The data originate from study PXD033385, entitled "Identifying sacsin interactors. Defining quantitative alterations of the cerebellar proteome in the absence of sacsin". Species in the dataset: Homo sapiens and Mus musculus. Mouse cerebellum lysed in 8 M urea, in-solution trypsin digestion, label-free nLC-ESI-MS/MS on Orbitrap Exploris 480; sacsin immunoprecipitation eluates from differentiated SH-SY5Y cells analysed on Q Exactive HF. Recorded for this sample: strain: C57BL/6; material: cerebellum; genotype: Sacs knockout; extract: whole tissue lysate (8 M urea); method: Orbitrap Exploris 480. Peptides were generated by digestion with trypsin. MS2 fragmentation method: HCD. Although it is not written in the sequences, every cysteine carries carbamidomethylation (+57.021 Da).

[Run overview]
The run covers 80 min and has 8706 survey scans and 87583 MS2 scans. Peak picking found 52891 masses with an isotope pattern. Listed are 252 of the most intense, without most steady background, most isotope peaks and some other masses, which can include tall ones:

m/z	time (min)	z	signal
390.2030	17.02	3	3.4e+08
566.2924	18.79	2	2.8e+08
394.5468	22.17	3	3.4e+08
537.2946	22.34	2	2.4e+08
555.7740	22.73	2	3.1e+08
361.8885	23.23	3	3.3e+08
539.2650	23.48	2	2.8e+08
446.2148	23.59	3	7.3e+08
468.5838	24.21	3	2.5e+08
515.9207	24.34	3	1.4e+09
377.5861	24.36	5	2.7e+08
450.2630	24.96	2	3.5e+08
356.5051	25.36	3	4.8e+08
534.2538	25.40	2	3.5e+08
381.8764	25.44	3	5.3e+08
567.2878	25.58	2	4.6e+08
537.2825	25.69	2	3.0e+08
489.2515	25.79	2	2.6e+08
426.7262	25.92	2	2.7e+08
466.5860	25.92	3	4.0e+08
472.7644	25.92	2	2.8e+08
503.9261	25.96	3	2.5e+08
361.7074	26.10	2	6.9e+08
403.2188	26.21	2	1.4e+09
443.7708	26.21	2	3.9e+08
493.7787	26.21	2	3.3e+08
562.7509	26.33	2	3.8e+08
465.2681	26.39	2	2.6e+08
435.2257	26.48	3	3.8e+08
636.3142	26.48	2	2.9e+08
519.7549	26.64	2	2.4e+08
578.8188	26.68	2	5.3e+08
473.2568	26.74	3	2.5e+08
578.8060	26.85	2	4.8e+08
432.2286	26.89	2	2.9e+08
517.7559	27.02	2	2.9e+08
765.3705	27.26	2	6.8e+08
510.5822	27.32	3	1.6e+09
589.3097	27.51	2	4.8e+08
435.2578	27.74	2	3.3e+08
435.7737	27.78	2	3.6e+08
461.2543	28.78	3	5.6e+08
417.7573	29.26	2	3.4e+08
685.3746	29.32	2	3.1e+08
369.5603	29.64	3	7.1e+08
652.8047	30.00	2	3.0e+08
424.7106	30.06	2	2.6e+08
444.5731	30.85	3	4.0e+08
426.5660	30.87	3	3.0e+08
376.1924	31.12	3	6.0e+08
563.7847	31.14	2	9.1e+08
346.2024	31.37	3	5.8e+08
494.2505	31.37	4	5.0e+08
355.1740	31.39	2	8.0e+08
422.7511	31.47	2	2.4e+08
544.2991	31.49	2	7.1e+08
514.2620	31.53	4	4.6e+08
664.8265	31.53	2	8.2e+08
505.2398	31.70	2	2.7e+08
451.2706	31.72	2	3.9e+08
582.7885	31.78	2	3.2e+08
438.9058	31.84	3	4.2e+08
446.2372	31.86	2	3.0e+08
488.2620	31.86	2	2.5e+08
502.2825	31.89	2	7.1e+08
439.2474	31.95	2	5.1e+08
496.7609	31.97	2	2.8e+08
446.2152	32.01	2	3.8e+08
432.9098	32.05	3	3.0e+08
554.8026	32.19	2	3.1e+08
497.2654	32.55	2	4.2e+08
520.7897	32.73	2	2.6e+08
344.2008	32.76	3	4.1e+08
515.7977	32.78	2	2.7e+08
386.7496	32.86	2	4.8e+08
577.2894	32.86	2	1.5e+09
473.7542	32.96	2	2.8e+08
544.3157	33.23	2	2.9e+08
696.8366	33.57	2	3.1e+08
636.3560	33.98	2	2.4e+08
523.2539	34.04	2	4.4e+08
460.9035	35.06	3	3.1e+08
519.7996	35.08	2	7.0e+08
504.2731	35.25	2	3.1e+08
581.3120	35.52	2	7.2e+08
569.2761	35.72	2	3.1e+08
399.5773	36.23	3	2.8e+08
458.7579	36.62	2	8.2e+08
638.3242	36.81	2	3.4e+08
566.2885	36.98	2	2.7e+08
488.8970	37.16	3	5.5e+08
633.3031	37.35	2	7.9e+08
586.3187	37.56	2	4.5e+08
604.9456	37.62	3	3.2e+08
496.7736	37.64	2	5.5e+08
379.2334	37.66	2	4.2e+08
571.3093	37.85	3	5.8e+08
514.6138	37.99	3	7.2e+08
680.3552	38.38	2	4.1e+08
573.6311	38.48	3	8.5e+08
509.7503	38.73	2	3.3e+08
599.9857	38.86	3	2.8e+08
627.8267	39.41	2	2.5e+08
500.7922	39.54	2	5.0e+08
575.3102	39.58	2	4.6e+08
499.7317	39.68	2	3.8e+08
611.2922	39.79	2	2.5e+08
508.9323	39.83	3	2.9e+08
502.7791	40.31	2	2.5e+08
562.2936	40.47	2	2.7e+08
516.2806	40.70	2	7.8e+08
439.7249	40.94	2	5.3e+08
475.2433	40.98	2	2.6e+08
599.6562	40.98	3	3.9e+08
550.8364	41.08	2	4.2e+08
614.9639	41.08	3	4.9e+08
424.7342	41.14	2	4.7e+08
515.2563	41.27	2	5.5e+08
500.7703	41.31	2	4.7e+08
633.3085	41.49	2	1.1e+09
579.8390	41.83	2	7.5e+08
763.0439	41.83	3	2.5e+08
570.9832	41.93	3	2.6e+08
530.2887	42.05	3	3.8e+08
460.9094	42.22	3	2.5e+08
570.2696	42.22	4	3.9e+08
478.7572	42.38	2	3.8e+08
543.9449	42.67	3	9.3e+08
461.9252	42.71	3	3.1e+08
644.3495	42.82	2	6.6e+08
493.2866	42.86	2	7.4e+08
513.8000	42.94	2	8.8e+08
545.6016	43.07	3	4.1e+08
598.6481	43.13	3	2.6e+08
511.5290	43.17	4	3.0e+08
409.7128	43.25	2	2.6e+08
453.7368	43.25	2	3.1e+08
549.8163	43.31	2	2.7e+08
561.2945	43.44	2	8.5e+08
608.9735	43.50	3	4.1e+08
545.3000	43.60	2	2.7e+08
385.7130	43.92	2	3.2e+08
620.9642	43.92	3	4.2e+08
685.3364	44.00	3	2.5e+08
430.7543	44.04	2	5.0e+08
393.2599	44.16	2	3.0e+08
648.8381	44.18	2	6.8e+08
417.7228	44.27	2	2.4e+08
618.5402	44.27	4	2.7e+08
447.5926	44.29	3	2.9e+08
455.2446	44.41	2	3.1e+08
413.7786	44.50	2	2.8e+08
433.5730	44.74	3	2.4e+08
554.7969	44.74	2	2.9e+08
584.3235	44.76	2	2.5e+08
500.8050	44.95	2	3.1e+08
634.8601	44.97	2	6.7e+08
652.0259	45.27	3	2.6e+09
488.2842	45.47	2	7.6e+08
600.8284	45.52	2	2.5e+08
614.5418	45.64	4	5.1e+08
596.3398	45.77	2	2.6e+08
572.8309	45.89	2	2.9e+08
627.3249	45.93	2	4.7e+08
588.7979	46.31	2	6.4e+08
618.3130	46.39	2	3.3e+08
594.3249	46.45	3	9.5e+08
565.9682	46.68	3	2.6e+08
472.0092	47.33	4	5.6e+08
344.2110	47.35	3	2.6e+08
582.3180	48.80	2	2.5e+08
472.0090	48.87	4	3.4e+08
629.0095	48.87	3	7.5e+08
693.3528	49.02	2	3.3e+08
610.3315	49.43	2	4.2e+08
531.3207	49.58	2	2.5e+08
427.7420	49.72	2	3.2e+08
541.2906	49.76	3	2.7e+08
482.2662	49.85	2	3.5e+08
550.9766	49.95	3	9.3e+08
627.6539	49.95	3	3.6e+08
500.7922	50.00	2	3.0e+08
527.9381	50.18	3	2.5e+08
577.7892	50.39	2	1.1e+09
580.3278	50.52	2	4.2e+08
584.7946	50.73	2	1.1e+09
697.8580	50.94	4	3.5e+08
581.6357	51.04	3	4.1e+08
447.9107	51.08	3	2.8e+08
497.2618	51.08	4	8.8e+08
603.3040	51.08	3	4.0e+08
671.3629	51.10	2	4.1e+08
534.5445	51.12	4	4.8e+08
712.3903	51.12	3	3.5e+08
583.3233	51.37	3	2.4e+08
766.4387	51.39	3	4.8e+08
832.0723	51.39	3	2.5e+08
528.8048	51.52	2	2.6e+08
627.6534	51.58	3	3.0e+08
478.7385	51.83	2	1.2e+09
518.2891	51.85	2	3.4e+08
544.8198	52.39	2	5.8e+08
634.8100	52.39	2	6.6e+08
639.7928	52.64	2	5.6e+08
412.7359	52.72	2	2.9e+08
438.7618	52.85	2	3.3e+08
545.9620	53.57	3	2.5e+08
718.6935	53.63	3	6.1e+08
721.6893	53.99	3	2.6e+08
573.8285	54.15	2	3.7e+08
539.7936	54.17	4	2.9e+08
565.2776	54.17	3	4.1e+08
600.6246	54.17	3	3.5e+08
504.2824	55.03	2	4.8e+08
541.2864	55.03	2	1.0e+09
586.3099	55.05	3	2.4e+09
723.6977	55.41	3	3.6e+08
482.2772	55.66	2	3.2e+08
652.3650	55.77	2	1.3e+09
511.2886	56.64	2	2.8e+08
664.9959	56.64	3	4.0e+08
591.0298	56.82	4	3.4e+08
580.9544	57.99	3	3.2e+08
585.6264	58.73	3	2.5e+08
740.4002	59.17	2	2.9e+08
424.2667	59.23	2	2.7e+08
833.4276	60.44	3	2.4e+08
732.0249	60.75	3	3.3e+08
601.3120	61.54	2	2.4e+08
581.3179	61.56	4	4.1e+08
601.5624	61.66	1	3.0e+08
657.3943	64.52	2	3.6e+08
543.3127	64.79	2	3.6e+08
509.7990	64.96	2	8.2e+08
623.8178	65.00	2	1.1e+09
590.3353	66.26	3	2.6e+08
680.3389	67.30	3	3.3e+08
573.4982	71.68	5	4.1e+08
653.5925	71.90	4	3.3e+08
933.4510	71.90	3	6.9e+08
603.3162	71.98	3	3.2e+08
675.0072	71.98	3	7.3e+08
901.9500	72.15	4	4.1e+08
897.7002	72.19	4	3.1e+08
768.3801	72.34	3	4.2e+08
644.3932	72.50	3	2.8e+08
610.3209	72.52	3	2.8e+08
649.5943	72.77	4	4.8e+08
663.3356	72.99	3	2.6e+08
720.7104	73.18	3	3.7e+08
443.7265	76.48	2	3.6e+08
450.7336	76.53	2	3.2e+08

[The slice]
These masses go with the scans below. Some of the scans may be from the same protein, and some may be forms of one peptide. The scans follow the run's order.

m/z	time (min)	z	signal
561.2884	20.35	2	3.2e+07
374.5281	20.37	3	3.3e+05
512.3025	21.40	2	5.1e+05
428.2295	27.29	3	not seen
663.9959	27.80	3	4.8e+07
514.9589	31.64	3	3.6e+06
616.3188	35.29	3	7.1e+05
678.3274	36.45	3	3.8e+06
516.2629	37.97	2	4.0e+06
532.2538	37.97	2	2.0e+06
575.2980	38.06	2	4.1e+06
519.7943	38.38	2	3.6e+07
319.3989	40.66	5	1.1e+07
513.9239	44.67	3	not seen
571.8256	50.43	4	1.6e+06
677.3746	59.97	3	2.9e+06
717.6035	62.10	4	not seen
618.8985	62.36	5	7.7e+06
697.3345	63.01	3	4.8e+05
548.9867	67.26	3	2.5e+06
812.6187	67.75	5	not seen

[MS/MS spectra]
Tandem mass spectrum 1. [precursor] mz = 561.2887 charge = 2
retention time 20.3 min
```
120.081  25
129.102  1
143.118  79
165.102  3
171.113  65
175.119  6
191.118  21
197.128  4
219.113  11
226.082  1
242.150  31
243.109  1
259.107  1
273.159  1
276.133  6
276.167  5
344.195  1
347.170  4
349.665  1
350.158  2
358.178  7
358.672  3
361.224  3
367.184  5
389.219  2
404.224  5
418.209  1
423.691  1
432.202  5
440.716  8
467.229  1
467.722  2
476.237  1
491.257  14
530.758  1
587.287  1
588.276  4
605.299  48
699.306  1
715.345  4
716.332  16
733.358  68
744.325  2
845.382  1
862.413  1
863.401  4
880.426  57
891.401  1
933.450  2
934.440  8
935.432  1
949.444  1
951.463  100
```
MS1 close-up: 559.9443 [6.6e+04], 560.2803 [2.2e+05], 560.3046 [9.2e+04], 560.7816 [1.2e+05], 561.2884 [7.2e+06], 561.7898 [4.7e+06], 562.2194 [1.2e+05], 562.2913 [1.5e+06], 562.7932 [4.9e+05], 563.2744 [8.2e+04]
Peak assignments: 120.081 = immonium F, 143.118 = a(2), 171.113 = b(2), 175.119 = y(1), 191.118 = AF-CO internal, 219.113 = AF internal, 242.150 = b(3), 243.109 = QN internal, 276.133 = FQ internal, 276.167 = y(2), 347.170 = AFQ internal, 358.178 = y(6)-H2O++, 358.672 = y(6)-NH3++, 361.224 = a(4), 367.184 = y(6)++, 389.219 = b(4), 404.224 = y(3), 432.202 = y(7)-NH3++, 440.716 = y(7)++, 467.229 = y(8)-H2O++, 467.722 = y(8)-NH3++, 476.237 = y(8)++, 491.257 = y(4), 587.287 = y(5)-H2O, 588.276 = y(5)-NH3, 605.299 = y(5), 715.345 = y(6)-H2O, 716.332 = y(6)-NH3, 733.358 = y(6), 862.413 = y(7)-H2O, 863.401 = y(7)-NH3, 880.426 = y(7), 933.450 = y(8)-H2O, 934.440 = y(8)-NH3, 951.463 = y(8)
Putative IDs:
#1 AVAFQNSQTR	secure
Protein: Cytochrome b-c1 complex subunit 2, mitochondrial (Uqcrc2, Q9DB77)

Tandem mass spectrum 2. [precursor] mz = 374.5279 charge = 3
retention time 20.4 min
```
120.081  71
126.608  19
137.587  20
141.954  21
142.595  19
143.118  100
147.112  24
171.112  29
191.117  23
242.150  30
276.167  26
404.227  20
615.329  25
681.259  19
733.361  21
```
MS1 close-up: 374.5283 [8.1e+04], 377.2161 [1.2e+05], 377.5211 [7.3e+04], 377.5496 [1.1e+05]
The same neutral mass as scan 1, in a different charge state and at about the same time. Recurring here: scan 1's b(2), b(3), y(2), y(3) and y(6).
Peak assignments: 120.081 = immonium F, 143.118 = a(2), 171.112 = b(2), 242.150 = b(3), 276.167 = y(2), 404.227 = y(3), 733.361 = y(6)
Putative IDs:
#1 AVAFQNSQTR	secure
Protein: Cytochrome b-c1 complex subunit 2, mitochondrial (Uqcrc2, Q9DB77)

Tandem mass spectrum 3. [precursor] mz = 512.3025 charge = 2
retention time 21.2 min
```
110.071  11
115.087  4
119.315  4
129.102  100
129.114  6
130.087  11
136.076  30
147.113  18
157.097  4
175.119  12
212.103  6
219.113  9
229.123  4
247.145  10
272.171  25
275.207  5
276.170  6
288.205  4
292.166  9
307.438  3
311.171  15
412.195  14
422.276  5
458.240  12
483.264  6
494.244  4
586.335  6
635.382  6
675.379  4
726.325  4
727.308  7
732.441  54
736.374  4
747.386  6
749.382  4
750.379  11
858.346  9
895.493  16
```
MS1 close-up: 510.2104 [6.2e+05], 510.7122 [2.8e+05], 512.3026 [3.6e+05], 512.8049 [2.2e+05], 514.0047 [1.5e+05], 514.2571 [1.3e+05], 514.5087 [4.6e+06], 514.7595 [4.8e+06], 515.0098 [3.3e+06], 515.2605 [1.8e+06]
Peak assignments: 129.102 = y(1)-H2O, 130.087 = y(1)-NH3, 136.076 = immonium Y, 147.113 = y(1), 275.207 = y(2), 292.166 = b(2), 311.171 = PNV internal, 422.276 = y(3), 458.240 = PNVF internal, 586.335 = PNVFK internal, 635.382 = y(5), 732.441 = y(6), 895.493 = y(7)
Putative IDs:
#1 KYPNVFKK	secure
Protein: S-adenosylhomocysteine hydrolase-like protein 1 (Ahcyl1, Q80SW1)

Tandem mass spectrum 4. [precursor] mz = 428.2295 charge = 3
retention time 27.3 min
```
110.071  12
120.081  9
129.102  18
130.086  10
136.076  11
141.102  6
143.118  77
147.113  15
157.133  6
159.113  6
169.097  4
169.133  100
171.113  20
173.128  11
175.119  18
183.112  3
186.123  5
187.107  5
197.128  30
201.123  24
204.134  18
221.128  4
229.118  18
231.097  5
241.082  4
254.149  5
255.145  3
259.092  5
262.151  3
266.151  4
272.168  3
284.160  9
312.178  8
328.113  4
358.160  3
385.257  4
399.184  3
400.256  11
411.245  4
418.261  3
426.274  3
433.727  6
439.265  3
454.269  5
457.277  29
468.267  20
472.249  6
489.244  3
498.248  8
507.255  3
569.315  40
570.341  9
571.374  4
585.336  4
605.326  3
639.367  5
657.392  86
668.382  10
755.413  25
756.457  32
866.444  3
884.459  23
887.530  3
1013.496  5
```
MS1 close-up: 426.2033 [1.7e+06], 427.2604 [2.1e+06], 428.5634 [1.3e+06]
Peak assignments: 110.071 = immonium H, 143.118 = a(2), 171.113 = b(2), 175.119 = y(1), 312.178 = y(2), 358.160 = VEE internal, 411.245 = y(3), 433.727 = y(8)-H2O++, 468.267 = y(4), 498.248 = y(9)-H2O++, 507.255 = y(9)++, 569.315 = y(5), 668.382 = y(6), 755.413 = y(7), 866.444 = y(8)-H2O, 884.459 = y(8), 1013.496 = y(9)
Putative IDs:
#1 GIVEESVTGVHR	secure
Protein: S-adenosylhomocysteine hydrolase-like protein 1 (Ahcyl1, Q80SW1) (or a close relative)

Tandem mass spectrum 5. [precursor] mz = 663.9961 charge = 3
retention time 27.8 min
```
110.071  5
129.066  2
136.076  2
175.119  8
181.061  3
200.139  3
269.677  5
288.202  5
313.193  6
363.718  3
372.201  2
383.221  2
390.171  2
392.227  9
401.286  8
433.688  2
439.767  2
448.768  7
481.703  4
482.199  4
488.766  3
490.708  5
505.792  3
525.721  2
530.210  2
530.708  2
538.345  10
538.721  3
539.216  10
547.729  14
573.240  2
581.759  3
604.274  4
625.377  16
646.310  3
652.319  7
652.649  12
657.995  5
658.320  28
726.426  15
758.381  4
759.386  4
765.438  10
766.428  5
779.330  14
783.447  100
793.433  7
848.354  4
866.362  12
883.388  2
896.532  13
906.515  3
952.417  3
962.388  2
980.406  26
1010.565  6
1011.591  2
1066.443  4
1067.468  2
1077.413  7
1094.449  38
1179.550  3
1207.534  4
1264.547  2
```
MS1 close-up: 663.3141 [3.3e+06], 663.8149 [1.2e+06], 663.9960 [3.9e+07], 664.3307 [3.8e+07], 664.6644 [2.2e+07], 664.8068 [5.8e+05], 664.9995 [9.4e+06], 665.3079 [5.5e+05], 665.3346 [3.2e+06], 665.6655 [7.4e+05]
Peak assignments: 110.071 = immonium H, 129.066 = b(2), 136.076 = immonium Y, 175.119 = y(1), 269.677 = y(4)++, 288.202 = y(2), 313.193 = y(5)++, 363.718 = y(6)++, 372.201 = b(4), 383.221 = y(7)-H2O++, 390.171 = b(7)++, 392.227 = y(7)++, 401.286 = y(3), 433.688 = b(8)++, 439.767 = y(8)-H2O++, 448.768 = y(8)++, 481.703 = b(9)-H2O++, 482.199 = b(9)-NH3++, 490.708 = b(9)++, 505.792 = y(9)++, 538.345 = y(4), 538.721 = b(10)-H2O++, 539.216 = b(10)-NH3++, 547.729 = b(10)++, 604.274 = b(11)++, 625.377 = y(5), 657.995 = p-H2O+++, 658.320 = p-NH3+++, 726.426 = y(6), 765.438 = y(7)-H2O, 766.428 = y(7)-NH3, 779.330 = b(7), 783.447 = y(7), 848.354 = b(8)-H2O, 866.362 = b(8), 896.532 = y(8), 952.417 = a(9), 962.388 = b(9)-H2O, 980.406 = b(9), 1010.565 = y(9), 1077.413 = b(10)-NH3, 1094.449 = b(10), 1207.534 = b(11), 1264.547 = b(12)
Putative IDs:
#1 AGSRYEDSNNLGTSHLLR	secure
Protein: Cytochrome b-c1 complex subunit 2, mitochondrial (Uqcrc2, Q9DB77)

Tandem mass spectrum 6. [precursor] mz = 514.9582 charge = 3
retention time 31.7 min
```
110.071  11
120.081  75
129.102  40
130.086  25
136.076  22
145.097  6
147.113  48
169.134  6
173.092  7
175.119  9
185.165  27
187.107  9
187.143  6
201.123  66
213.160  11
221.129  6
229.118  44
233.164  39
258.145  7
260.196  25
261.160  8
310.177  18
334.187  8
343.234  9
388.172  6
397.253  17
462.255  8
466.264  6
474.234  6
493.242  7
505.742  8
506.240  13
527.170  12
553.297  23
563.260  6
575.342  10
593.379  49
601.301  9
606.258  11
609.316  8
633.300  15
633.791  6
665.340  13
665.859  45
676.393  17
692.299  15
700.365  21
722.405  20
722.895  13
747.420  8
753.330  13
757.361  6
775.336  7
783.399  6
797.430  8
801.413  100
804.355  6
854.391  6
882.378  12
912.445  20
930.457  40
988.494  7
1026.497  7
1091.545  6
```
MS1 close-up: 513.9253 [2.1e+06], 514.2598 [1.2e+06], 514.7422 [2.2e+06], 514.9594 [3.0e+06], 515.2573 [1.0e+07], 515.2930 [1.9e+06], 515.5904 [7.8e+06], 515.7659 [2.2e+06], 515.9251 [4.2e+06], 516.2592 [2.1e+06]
Peak assignments: 129.102 = y(1)-H2O, 130.086 = y(1)-NH3, 136.076 = immonium Y, 147.113 = y(1), 185.165 = a(2), 213.160 = b(2), 343.234 = y(3), 609.316 = y(12)++, 665.859 = y(13)++, 722.405 = y(14)++
Putative IDs:
#1 VLLYRGEPGAGSPVK	probable
Protein: 5-oxoprolinase (Oplah, Q8K010)

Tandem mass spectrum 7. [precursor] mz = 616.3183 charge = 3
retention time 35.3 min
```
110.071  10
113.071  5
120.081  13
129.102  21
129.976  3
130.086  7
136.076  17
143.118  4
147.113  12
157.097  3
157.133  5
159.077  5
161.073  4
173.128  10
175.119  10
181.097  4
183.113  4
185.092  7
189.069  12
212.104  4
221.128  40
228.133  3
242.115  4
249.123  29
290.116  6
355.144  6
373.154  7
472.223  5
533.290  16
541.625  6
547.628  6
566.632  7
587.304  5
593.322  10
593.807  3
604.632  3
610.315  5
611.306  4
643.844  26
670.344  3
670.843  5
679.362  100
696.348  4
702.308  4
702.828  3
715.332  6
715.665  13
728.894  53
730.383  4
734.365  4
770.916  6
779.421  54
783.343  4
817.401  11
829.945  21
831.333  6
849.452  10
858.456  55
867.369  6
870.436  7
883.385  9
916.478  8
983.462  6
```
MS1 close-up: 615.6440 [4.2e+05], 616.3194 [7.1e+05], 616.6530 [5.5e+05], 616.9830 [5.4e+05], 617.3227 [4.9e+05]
Peak assignments: 159.077 = GT internal, 161.073 = a(2), 175.119 = y(1), 181.097 = y(3)++, 189.069 = b(2), 290.116 = b(3), 373.154 = b(4)-H2O, 472.223 = b(5)-H2O, 593.322 = y(10)++, 610.315 = p-H2O+++, 643.844 = y(11)++, 679.362 = y(12)++, 728.894 = y(13)++, 779.421 = y(14)++, 829.945 = y(15)++, 849.452 = y(16)-H2O++, 858.456 = y(16)++, 870.436 = y(7)-NH3
Putative IDs:
#1 MGTTVATNALLERQGER	secure
Protein: 5-oxoprolinase (Oplah, Q8K010)

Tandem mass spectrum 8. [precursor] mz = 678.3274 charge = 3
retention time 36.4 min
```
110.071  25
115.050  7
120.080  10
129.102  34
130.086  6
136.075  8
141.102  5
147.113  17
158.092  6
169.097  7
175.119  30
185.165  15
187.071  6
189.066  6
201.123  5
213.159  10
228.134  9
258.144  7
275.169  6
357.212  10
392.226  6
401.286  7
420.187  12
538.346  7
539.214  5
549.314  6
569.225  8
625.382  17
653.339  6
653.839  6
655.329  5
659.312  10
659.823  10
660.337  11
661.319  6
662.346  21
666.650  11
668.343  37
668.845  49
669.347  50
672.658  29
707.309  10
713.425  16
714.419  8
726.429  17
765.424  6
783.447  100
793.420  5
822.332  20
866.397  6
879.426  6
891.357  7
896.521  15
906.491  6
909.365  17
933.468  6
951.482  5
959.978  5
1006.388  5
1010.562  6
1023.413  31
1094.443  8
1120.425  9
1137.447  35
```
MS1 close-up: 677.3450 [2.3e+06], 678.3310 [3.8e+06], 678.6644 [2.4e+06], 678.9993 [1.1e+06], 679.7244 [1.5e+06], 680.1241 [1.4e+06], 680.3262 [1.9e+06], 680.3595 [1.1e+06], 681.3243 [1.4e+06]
Compared with scan 5, the neutral mass is about 42.99 Da heavier. Recurring here: that scan's y(3), y(4), y(5), y(6), y(7), y(7)++, y(8) and y(9). Moved by the same mass, divided by the ion's charge: that scan's b(7) to 822.332, b(8) to 909.365, b(9) to 1023.413, b(10) to 1137.447, b(10)++ to 569.225.
Peak assignments: 110.071 = immonium H, 115.050 = b(1), 136.075 = immonium Y, 158.092 = y(1)-NH3, 175.119 = y(1), 228.134 = NL internal, 392.226 = y(7)++, 401.286 = y(3), 538.346 = y(4), 569.225 = b(10)++, 625.382 = y(5), 655.329 = y(12)-NH3++, 672.658 = p-NH3+++, 707.309 = b(6), 726.429 = y(6), 765.424 = y(7)-H2O, 783.447 = y(7), 822.332 = b(7), 879.426 = y(15)-NH3++, 891.357 = b(8)-H2O, 896.521 = y(8), 909.365 = b(8), 959.978 = y(17)++, 1006.388 = b(9)-NH3, 1010.562 = y(9), 1023.413 = b(9), 1120.425 = b(10)-NH3, 1137.447 = b(10)
Putative IDs:
#1 (+43.01)-AGSRYEDSNNLGTSHLLR	favoured
Protein: Cytochrome b-c1 complex subunit 2, mitochondrial (Uqcrc2, Q9DB77), if the peptide is right

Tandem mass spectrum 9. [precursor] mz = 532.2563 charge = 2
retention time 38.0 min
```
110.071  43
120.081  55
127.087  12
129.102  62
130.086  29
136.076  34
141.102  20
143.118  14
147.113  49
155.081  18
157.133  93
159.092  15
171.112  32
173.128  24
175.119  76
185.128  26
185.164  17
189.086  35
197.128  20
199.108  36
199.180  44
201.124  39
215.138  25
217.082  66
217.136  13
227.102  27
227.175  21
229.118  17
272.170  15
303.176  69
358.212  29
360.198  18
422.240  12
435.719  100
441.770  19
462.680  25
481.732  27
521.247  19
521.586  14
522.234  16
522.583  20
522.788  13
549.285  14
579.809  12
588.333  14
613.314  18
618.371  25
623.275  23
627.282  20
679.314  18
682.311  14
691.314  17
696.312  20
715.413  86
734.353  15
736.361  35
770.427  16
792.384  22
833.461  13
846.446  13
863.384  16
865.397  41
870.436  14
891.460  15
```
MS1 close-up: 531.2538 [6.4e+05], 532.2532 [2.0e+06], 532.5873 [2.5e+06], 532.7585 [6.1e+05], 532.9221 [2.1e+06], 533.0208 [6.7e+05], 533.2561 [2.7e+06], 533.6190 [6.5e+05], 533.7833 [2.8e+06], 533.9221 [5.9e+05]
Peak assignments: 159.092 = immonium W, 171.112 = a(2), 175.119 = y(1), 199.108 = b(2), 481.732 = y(7)++, 522.234 = y(3), 623.275 = y(4), 736.361 = y(5), 865.397 = y(6)
Putative IDs:
#1 TPELTW(+31.99)ER	probable
Protein: S-adenosylhomocysteine hydrolase-like protein 1 (Ahcyl1, Q80SW1) (or a close relative)

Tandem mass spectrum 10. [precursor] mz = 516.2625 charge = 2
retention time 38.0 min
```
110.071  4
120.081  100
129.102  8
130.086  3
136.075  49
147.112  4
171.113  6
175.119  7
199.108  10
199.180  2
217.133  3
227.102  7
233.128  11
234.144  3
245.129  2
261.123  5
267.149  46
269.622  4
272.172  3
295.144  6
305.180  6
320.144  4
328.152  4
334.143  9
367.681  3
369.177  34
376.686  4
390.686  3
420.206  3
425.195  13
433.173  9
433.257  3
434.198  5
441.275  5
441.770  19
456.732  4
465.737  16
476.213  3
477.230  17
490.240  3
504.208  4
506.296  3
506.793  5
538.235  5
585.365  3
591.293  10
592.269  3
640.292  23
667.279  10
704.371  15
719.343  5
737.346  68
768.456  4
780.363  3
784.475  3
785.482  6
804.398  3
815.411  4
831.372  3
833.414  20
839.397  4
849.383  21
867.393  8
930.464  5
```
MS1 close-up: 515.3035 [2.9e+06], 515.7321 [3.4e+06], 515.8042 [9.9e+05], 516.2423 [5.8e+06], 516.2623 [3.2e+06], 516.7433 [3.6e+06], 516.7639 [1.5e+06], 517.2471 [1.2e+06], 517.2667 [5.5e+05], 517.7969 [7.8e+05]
Against scan 9, this peptide measures about 31.99 Da lighter. Recurring here: that scan's b(2) and y(1). Moved by the same mass, divided by the ion's charge: that scan's y(3) to 490.240, y(4) to 591.293, y(5) to 704.371, y(6) to 833.414, y(7)++ to 465.737.
Peak assignments: 171.113 = a(2), 175.119 = y(1), 199.108 = b(2), 328.152 = b(3), 456.732 = y(7)-H2O++, 465.737 = y(7)++, 490.240 = y(3), 591.293 = y(4), 704.371 = y(5), 815.411 = y(6)-H2O, 833.414 = y(6), 839.397 = b(7)-H2O, 930.464 = y(7)
Putative IDs:
#1 TPELTWER	secure
Protein: S-adenosylhomocysteine hydrolase-like protein 1 (Ahcyl1, Q80SW1) (or a close relative)
Probable co-eluting peptide: FFPYGDASK, 2+, precursor 516.24. Ions: 147.112 = y(1), 234.144 = y(2), 295.144 = b(2), 305.180 = y(3), 420.206 = y(4), 477.230 = y(5), 640.292 = y(6), 737.346 = y(7)

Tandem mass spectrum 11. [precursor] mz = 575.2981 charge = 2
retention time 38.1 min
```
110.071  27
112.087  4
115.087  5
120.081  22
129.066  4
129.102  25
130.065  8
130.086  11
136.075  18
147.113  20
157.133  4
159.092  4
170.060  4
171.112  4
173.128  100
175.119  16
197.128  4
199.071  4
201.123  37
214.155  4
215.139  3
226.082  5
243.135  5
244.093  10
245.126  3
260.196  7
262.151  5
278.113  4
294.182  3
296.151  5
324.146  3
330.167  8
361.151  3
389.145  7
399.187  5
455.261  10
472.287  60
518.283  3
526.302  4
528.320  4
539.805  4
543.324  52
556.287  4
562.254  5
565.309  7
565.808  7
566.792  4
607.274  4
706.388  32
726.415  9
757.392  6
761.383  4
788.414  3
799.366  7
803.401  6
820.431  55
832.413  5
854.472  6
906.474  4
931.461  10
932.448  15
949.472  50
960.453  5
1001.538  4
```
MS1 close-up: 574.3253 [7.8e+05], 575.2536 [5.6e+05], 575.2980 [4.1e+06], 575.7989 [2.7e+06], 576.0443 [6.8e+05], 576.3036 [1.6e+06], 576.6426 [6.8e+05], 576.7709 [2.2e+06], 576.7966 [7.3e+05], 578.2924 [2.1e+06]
Peak assignments: 112.087 = immonium R-NH3, 136.075 = immonium Y, 173.128 = a(2), 175.119 = y(1), 201.123 = b(2), 215.139 = LE-CO internal, 226.082 = EN-H2O internal, 243.135 = LE internal, 244.093 = EN internal, 245.126 = y(2)-NH3, 262.151 = y(2), 278.113 = NY internal, 330.167 = b(3), 455.261 = y(4)-NH3, 472.287 = y(4), 526.302 = y(5)-NH3, 543.324 = y(5), 607.274 = b(5), 706.388 = y(6), 803.401 = y(7)-NH3, 820.431 = y(7), 931.461 = y(8)-H2O, 932.448 = y(8)-NH3, 949.472 = y(8)
Putative IDs:
#1 SLENYAPLSR	secure
Protein: Cytochrome b-c1 complex subunit 2, mitochondrial (Uqcrc2, Q9DB77)

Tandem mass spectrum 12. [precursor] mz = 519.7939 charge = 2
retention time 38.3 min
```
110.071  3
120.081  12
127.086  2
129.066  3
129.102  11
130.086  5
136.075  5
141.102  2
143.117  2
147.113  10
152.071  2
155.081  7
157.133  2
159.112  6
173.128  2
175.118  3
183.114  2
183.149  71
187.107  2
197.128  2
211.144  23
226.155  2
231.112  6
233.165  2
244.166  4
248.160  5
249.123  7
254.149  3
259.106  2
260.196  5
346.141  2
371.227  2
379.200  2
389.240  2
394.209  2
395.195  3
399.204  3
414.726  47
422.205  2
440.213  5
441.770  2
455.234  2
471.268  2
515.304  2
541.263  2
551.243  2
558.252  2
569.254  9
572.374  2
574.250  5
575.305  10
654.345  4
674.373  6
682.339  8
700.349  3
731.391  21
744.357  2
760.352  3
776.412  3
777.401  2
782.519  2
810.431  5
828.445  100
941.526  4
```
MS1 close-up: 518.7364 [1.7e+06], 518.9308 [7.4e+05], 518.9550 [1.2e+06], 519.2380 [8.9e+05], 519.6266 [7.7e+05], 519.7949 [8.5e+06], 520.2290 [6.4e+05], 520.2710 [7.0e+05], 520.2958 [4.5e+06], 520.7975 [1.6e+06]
Peak assignments: 127.086 = PG-CO internal, 129.102 = y(1)-H2O, 130.086 = y(1)-NH3, 147.113 = y(1), 155.081 = PG internal, 183.149 = a(2), 211.144 = b(2), 254.149 = PGV internal, 260.196 = y(2), 371.227 = y(3)-H2O, 389.240 = y(3), 414.726 = y(8)++, 440.213 = PGVGE internal, 471.268 = y(9)++, 569.254 = PGVGEE internal, 575.305 = y(5), 674.373 = y(6), 731.391 = y(7), 810.431 = y(8)-H2O, 828.445 = y(8), 941.526 = y(9)
Putative IDs:
#1 PLPGVGEELK	secure
Protein: S-adenosylhomocysteine hydrolase-like protein 1 (Ahcyl1, Q80SW1)

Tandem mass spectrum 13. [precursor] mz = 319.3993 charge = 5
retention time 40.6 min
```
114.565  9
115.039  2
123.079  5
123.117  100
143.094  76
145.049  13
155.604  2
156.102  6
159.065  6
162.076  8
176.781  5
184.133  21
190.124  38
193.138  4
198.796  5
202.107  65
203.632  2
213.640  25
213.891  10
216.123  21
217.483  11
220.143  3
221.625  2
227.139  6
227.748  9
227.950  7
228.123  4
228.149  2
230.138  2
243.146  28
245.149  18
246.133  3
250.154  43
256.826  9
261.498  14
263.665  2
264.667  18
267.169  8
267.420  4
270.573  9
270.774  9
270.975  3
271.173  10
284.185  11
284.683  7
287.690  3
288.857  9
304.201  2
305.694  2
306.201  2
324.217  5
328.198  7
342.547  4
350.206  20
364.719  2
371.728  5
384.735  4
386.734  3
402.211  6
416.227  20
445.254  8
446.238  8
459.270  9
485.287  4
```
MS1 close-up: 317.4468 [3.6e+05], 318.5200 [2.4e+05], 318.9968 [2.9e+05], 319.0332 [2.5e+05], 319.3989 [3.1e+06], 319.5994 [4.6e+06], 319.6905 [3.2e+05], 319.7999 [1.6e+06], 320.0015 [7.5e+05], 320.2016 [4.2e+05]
Peak assignments: 305.694 = y(5)++
Putative IDs:
#1 VLVTGATGLLGRAVHK via the M+1 peak	uncertain
Protein: Methionine adenosyltransferase 2 subunit beta (MAT2B, Q9NZL9, Homo sapiens), if the peptide is right

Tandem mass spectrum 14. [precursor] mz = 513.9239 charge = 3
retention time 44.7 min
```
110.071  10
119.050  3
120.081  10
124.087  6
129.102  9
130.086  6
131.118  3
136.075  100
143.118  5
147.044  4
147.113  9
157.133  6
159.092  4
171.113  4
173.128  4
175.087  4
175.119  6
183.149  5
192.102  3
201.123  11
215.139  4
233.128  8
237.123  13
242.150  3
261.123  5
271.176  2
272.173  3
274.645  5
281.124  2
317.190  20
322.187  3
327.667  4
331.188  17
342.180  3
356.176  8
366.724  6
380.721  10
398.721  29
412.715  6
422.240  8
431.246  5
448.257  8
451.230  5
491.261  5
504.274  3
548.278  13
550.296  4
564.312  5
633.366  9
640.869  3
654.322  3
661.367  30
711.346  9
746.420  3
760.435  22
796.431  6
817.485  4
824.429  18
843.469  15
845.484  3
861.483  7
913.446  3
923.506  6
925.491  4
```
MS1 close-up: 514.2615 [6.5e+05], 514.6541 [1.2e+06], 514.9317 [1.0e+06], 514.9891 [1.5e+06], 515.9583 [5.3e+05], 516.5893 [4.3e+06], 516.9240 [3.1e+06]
Peak assignments: 120.081 = immonium F, 175.119 = y(1), 215.139 = a(2), 322.187 = y(2), 331.188 = y(5)++, 422.240 = y(7)-H2O++, 431.246 = y(7)++, 451.230 = y(3), 564.312 = y(4), 661.367 = y(5), 843.469 = y(7)-H2O, 861.483 = y(7)
Putative IDs:
#1 ELFCELSPLEFR	secure
Protein: Pleckstrin homology domain-containing family M member 1 (PLEKHM1, Q9Y4G2, Homo sapiens)

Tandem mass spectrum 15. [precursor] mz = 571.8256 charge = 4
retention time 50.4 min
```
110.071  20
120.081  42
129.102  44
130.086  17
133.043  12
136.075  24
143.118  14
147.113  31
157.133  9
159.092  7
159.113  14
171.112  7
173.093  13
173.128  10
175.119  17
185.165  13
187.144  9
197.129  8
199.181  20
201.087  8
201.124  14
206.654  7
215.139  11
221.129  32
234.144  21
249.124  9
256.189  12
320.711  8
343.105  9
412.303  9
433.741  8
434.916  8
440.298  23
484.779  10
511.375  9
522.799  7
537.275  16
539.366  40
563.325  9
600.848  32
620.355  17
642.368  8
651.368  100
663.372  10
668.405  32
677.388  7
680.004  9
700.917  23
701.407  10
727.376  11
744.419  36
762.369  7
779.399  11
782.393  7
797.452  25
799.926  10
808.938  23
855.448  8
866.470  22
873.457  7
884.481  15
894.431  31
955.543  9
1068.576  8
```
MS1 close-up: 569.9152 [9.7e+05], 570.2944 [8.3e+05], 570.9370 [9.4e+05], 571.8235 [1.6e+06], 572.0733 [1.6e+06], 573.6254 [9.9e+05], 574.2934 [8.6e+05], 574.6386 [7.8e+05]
Peak assignments: 110.071 = immonium H, 129.102 = y(1)-H2O, 130.086 = y(1)-NH3, 136.075 = immonium Y, 143.118 = GI-CO internal, 147.113 = y(1), 171.112 = GI internal, 173.128 = VT-CO internal, 201.124 = VT internal, 234.144 = y(2), 412.303 = a(4), 433.741 = b(8)-H2O++, 440.298 = b(4), 522.799 = y(8)++, 539.366 = b(5), 563.325 = y(9)-H2O++, 600.848 = y(10)++, 642.368 = y(11)-H2O++, 651.368 = y(11)++, 668.405 = b(6), 744.419 = y(13)++, 797.452 = b(7), 799.926 = y(14)-H2O++, 808.938 = y(14)++, 866.470 = b(8)-H2O, 873.457 = y(15)++, 884.481 = b(8)
Putative IDs:
#1 IRGIVEESVTGVHRLYQLSK	secure
Protein: S-adenosylhomocysteine hydrolase-like protein 1 (Ahcyl1, Q80SW1)

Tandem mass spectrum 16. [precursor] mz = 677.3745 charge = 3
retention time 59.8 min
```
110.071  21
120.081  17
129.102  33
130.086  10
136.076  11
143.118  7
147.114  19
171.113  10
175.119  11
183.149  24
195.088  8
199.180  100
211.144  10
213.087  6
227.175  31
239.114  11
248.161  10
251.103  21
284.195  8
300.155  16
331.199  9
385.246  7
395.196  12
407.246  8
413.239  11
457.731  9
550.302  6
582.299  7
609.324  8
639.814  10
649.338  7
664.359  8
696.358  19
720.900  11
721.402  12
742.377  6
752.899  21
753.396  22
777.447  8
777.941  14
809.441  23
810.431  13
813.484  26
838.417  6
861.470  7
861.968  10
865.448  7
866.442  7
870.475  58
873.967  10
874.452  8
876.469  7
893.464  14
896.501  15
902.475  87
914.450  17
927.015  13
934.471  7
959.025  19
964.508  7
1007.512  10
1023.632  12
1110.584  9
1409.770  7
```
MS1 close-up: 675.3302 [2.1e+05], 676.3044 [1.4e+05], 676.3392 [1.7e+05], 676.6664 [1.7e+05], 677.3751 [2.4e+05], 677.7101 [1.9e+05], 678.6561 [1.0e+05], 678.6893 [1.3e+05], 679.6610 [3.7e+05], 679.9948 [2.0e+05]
Peak assignments: 110.071 = immonium H, 120.081 = immonium F, 129.102 = y(1)-H2O, 130.086 = y(1)-NH3, 143.118 = LG-CO internal, 147.114 = y(1), 171.113 = LG internal, 199.180 = a(2), 227.175 = b(2), 248.161 = y(2), 284.195 = b(3), 300.155 = LGE internal, 331.199 = y(3)-CH4SO, 385.246 = a(4), 395.196 = y(3), 413.239 = b(4), 550.302 = y(9)-CH4SO++, 582.299 = y(9)++, 609.324 = y(5), 639.814 = y(10)++, 664.359 = y(11)-CH4SO++, 696.358 = y(11)++, 720.900 = y(12)-CH4SO++, 721.402 = y(12)-CH4SO++ isotope, 752.899 = y(12)++, 753.396 = b(13)-NH3++, 777.447 = y(13)-CH4SO++, 809.441 = y(13)++, 865.448 = y(14)-NH3++, 870.475 = y(15)-CH4SO++, 873.967 = y(14)++, 893.464 = y(15)-H2O++, 902.475 = y(15)++, 927.015 = y(16)-CH4SO++, 959.025 = y(16)++, 1007.512 = y(8), 1023.632 = b(9)
Putative IDs:
#1 LLGELLLDRHNFTIM(+15.99)TK	favoured
#2 LLGELILDRHNFTIM(+15.99)TK	outside chance
I/L variants: identical fragment masses.
Protein: Calcium-binding protein 39 (Cab39, Q06138) (or a close relative)

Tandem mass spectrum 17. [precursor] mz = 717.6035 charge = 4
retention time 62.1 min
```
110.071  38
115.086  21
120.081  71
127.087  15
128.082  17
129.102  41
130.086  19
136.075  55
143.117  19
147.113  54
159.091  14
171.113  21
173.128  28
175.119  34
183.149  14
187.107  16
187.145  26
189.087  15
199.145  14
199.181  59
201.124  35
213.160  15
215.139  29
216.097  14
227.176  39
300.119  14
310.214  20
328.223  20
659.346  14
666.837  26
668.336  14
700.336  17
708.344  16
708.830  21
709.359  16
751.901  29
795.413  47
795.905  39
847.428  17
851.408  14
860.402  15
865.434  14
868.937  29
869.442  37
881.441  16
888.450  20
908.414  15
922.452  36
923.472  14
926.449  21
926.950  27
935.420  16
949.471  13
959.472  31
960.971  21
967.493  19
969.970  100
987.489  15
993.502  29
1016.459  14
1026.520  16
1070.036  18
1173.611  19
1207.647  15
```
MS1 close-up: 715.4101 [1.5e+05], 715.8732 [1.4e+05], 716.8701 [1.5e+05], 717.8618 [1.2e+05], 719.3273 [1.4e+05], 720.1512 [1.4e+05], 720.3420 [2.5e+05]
Peak assignments: 110.071 = immonium H, 120.081 = immonium F, 175.119 = y(1), 189.087 = b(2), 300.119 = b(3)-H2O, 666.837 = y(10)++, 751.901 = y(12)++, 795.413 = y(13)++, 868.937 = y(14)++, 869.442 = y(14)++ isotope, 926.449 = y(15)++, 926.950 = y(15)++ isotope, 960.971 = y(16)-H2O++, 969.970 = y(16)++, 1026.520 = y(17)++, 1070.036 = y(18)++
Putative IDs:
#1 TSEPSNLSISDFSGIQDELHHLRER	probable
Protein: Coiled-coil domain-containing protein 136 (Ccdc136, Q3TVA9)

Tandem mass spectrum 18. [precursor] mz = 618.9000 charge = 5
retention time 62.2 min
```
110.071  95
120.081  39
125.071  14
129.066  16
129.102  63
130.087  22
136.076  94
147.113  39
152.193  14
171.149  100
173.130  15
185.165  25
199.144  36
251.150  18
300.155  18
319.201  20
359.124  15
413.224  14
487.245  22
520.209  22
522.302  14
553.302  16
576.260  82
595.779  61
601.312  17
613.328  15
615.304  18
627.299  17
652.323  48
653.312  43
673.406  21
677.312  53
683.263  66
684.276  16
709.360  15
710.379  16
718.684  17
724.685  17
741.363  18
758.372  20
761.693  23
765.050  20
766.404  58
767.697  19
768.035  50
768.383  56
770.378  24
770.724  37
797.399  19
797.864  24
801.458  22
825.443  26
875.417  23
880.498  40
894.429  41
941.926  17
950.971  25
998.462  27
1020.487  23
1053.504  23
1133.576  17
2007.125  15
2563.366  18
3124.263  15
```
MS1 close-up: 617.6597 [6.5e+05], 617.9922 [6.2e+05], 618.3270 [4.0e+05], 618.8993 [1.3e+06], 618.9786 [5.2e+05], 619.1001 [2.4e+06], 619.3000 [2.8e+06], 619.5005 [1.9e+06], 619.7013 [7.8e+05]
Peak assignments: 110.071 = immonium H, 120.081 = immonium F, 129.102 = y(1)-H2O, 130.087 = y(1)-NH3, 136.076 = immonium Y, 147.113 = y(1), 251.150 = LH internal, 359.124 = DDQ internal, 520.209 = b(4), 576.260 = y(5), 595.779 = b(10)++, 615.304 = p-H2O^5, 627.299 = y(11)-NH3++, 652.323 = b(11)++, 653.312 = b(17)+++, 677.312 = y(6), 683.263 = b(5), 724.685 = b(19)+++, 767.697 = b(20)+++, 768.035 = b(20)+++ isotope, 770.378 = y(21)+++, 875.417 = b(15)++, 894.429 = y(16)++, 950.971 = y(17)++, 1020.487 = y(9), 1053.504 = b(9), 1133.576 = y(10)
Putative IDs:
#1 KM(+15.99)DEYVASLHLPSFDAHLTELTDDQAK	secure
Protein: S-adenosylhomocysteine hydrolase-like protein 1 (Ahcyl1, Q80SW1)

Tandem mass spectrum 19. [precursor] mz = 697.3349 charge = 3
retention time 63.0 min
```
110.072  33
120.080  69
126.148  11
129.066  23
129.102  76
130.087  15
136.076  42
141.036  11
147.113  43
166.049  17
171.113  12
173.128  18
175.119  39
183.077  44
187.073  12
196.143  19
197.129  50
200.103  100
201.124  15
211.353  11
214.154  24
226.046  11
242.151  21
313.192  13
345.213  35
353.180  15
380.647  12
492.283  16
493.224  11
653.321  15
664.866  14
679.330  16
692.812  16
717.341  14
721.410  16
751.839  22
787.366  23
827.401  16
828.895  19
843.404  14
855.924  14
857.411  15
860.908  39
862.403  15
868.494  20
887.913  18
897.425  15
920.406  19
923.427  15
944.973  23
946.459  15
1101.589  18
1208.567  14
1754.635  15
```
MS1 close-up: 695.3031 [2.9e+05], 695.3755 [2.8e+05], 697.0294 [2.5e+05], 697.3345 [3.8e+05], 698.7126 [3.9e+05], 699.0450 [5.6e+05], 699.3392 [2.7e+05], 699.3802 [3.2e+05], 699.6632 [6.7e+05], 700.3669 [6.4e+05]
Peak assignments: 120.080 = immonium F, 129.102 = y(1)-H2O, 130.087 = y(1)-NH3, 147.113 = y(1), 214.154 = a(2), 242.151 = b(2), 345.213 = y(3), 353.180 = b(3)-NH3, 492.283 = y(4), 751.839 = y(12)++, 787.366 = y(13)++, 828.895 = y(14)-CH4SO++, 860.908 = y(14)++, 868.494 = y(7)
Putative IDs:
#1 QIQFADDM(+15.99)QEFTKFPTK	secure
Protein: S-adenosylhomocysteine hydrolase-like protein 1 (Ahcyl1, Q80SW1)

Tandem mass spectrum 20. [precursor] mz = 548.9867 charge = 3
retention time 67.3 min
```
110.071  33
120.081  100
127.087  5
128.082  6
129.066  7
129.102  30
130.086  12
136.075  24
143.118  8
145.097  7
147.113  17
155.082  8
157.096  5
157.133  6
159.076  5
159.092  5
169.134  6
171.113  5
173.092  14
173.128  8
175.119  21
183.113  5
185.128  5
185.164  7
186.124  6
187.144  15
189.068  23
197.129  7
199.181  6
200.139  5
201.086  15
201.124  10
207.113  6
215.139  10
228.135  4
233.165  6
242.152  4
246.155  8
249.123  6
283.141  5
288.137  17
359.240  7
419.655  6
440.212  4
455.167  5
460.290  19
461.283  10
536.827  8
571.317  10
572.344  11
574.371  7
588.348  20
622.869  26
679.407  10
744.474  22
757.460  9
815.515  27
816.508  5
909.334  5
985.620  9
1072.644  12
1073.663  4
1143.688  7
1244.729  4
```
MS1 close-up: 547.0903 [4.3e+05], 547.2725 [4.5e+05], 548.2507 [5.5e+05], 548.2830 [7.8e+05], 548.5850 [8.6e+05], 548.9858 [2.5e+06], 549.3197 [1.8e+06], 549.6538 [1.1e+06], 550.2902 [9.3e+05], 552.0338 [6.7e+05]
Peak assignments: 129.102 = y(1)-H2O, 130.086 = y(1)-NH3, 147.113 = y(1), 189.068 = b(2), 242.152 = GLA internal, 288.137 = b(3), 461.283 = y(4), 536.827 = y(11)++, 572.344 = y(12)++, 574.371 = y(5), 622.869 = y(13)++, 679.407 = y(14)++, 744.474 = y(7), 757.460 = y(16)++, 815.515 = y(8), 985.620 = y(10), 1072.644 = y(11), 1143.688 = y(12), 1244.729 = y(13)
Putative IDs:
#1 MGVITASGLAGLLSARK	secure
Protein: MICOS complex subunit Mic27 (Apool, Q78IK4)

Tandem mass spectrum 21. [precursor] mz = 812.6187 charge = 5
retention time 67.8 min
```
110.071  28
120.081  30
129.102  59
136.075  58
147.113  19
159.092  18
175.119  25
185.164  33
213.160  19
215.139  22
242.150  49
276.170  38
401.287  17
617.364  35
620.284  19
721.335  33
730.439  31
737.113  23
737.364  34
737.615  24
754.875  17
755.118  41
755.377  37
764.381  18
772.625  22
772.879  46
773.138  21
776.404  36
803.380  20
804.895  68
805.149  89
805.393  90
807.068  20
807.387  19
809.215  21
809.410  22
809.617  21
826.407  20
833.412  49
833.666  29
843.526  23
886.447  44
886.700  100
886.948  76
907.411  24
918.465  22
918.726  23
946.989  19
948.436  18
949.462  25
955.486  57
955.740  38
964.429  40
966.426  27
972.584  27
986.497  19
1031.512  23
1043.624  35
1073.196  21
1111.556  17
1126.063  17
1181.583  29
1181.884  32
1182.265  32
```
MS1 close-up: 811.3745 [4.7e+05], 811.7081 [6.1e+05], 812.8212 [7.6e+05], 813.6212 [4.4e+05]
Peak assignments: 110.071 = immonium H, 120.081 = immonium F, 175.119 = y(1), 242.150 = b(2), 401.287 = y(3), 617.364 = y(5), 730.439 = y(6), 809.215 = p-NH3^5, 809.410 = p-NH3^5 isotope, 809.617 = p-NH3^5 2nd isotope, 826.407 = b(7)-H2O, 843.526 = y(7), 972.584 = y(8), 1031.512 = y(18)++, 1043.624 = y(9), 1181.583 = y(32)+++
Putative IDs:
#1 IQFKPDDGTTPDRIAQITGPPDRCQHAAEIITDLLR	probable
Protein: Far upstream element-binding protein 1 (Fubp1, Q91WJ8)

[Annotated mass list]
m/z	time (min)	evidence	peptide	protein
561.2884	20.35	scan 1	AVAFQNSQTR	Uqcrc2
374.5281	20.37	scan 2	AVAFQNSQTR	Uqcrc2
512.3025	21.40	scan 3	KYPNVFKK	Ahcyl1
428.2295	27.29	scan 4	GIVEESVTGVHR	Ahcyl1 (or a close relative)
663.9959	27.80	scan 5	AGSRYEDSNNLGTSHLLR	Uqcrc2
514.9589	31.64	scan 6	VLLYRGEPGAGSPVK	Oplah
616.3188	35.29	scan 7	MGTTVATNALLERQGER	Oplah
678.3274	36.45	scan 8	(+43.01)-AGSRYEDSNNLGTSHLLR (uncertain)	Uqcrc2, if the peptide is right
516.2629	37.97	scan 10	TPELTWER	Ahcyl1 (or a close relative)
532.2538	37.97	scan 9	TPELTW(+31.99)ER	Ahcyl1 (or a close relative)
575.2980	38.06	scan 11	SLENYAPLSR	Uqcrc2
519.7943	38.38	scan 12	PLPGVGEELK	Ahcyl1
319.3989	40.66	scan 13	VLVTGATGLLGRAVHK via the M+1 peak (only a guess)	MAT2B, if the peptide is right
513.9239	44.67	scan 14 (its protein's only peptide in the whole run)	ELFCELSPLEFR	PLEKHM1 (rests on one peptide)
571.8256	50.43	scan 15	IRGIVEESVTGVHRLYQLSK	Ahcyl1
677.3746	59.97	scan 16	LLGELLLDRHNFTIM(+15.99)TK (I or L uncertain)	Cab39 (or a close relative)
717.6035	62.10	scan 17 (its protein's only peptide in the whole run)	TSEPSNLSISDFSGIQDELHHLRER	Ccdc136 (rests on one peptide)
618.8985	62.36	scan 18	KM(+15.99)DEYVASLHLPSFDAHLTELTDDQAK	Ahcyl1
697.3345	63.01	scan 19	QIQFADDM(+15.99)QEFTKFPTK	Ahcyl1
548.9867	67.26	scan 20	MGVITASGLAGLLSARK	Apool
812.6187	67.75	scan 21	IQFKPDDGTTPDRIAQITGPPDRCQHAAEIITDLLR	Fubp1

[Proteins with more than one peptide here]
- Scans 1, 2, 5 and 11: 3 peptides of Cytochrome b-c1 complex subunit 2, mitochondrial (Uqcrc2, Q9DB77). These scans cover residues 51-60, 67-84 and 163-172 of its 453 residues. Scan 8 may belong here too.
- Scans 3, 4, 9, 10, 12, 15, 18 and 19: 7 peptides of S-adenosylhomocysteine hydrolase-like protein 1 (Ahcyl1, Q80SW1). These scans cover residues 8-17, 41-57, 240-267, 411-418 and 487-513 of its 530 residues. 2 of the peptides could also come from a close relative.
- Scans 6 and 7: 2 peptides of 5-oxoprolinase (Oplah, Q8K010). These scans cover residues 79-95 and 140-154 of its 1288 residues.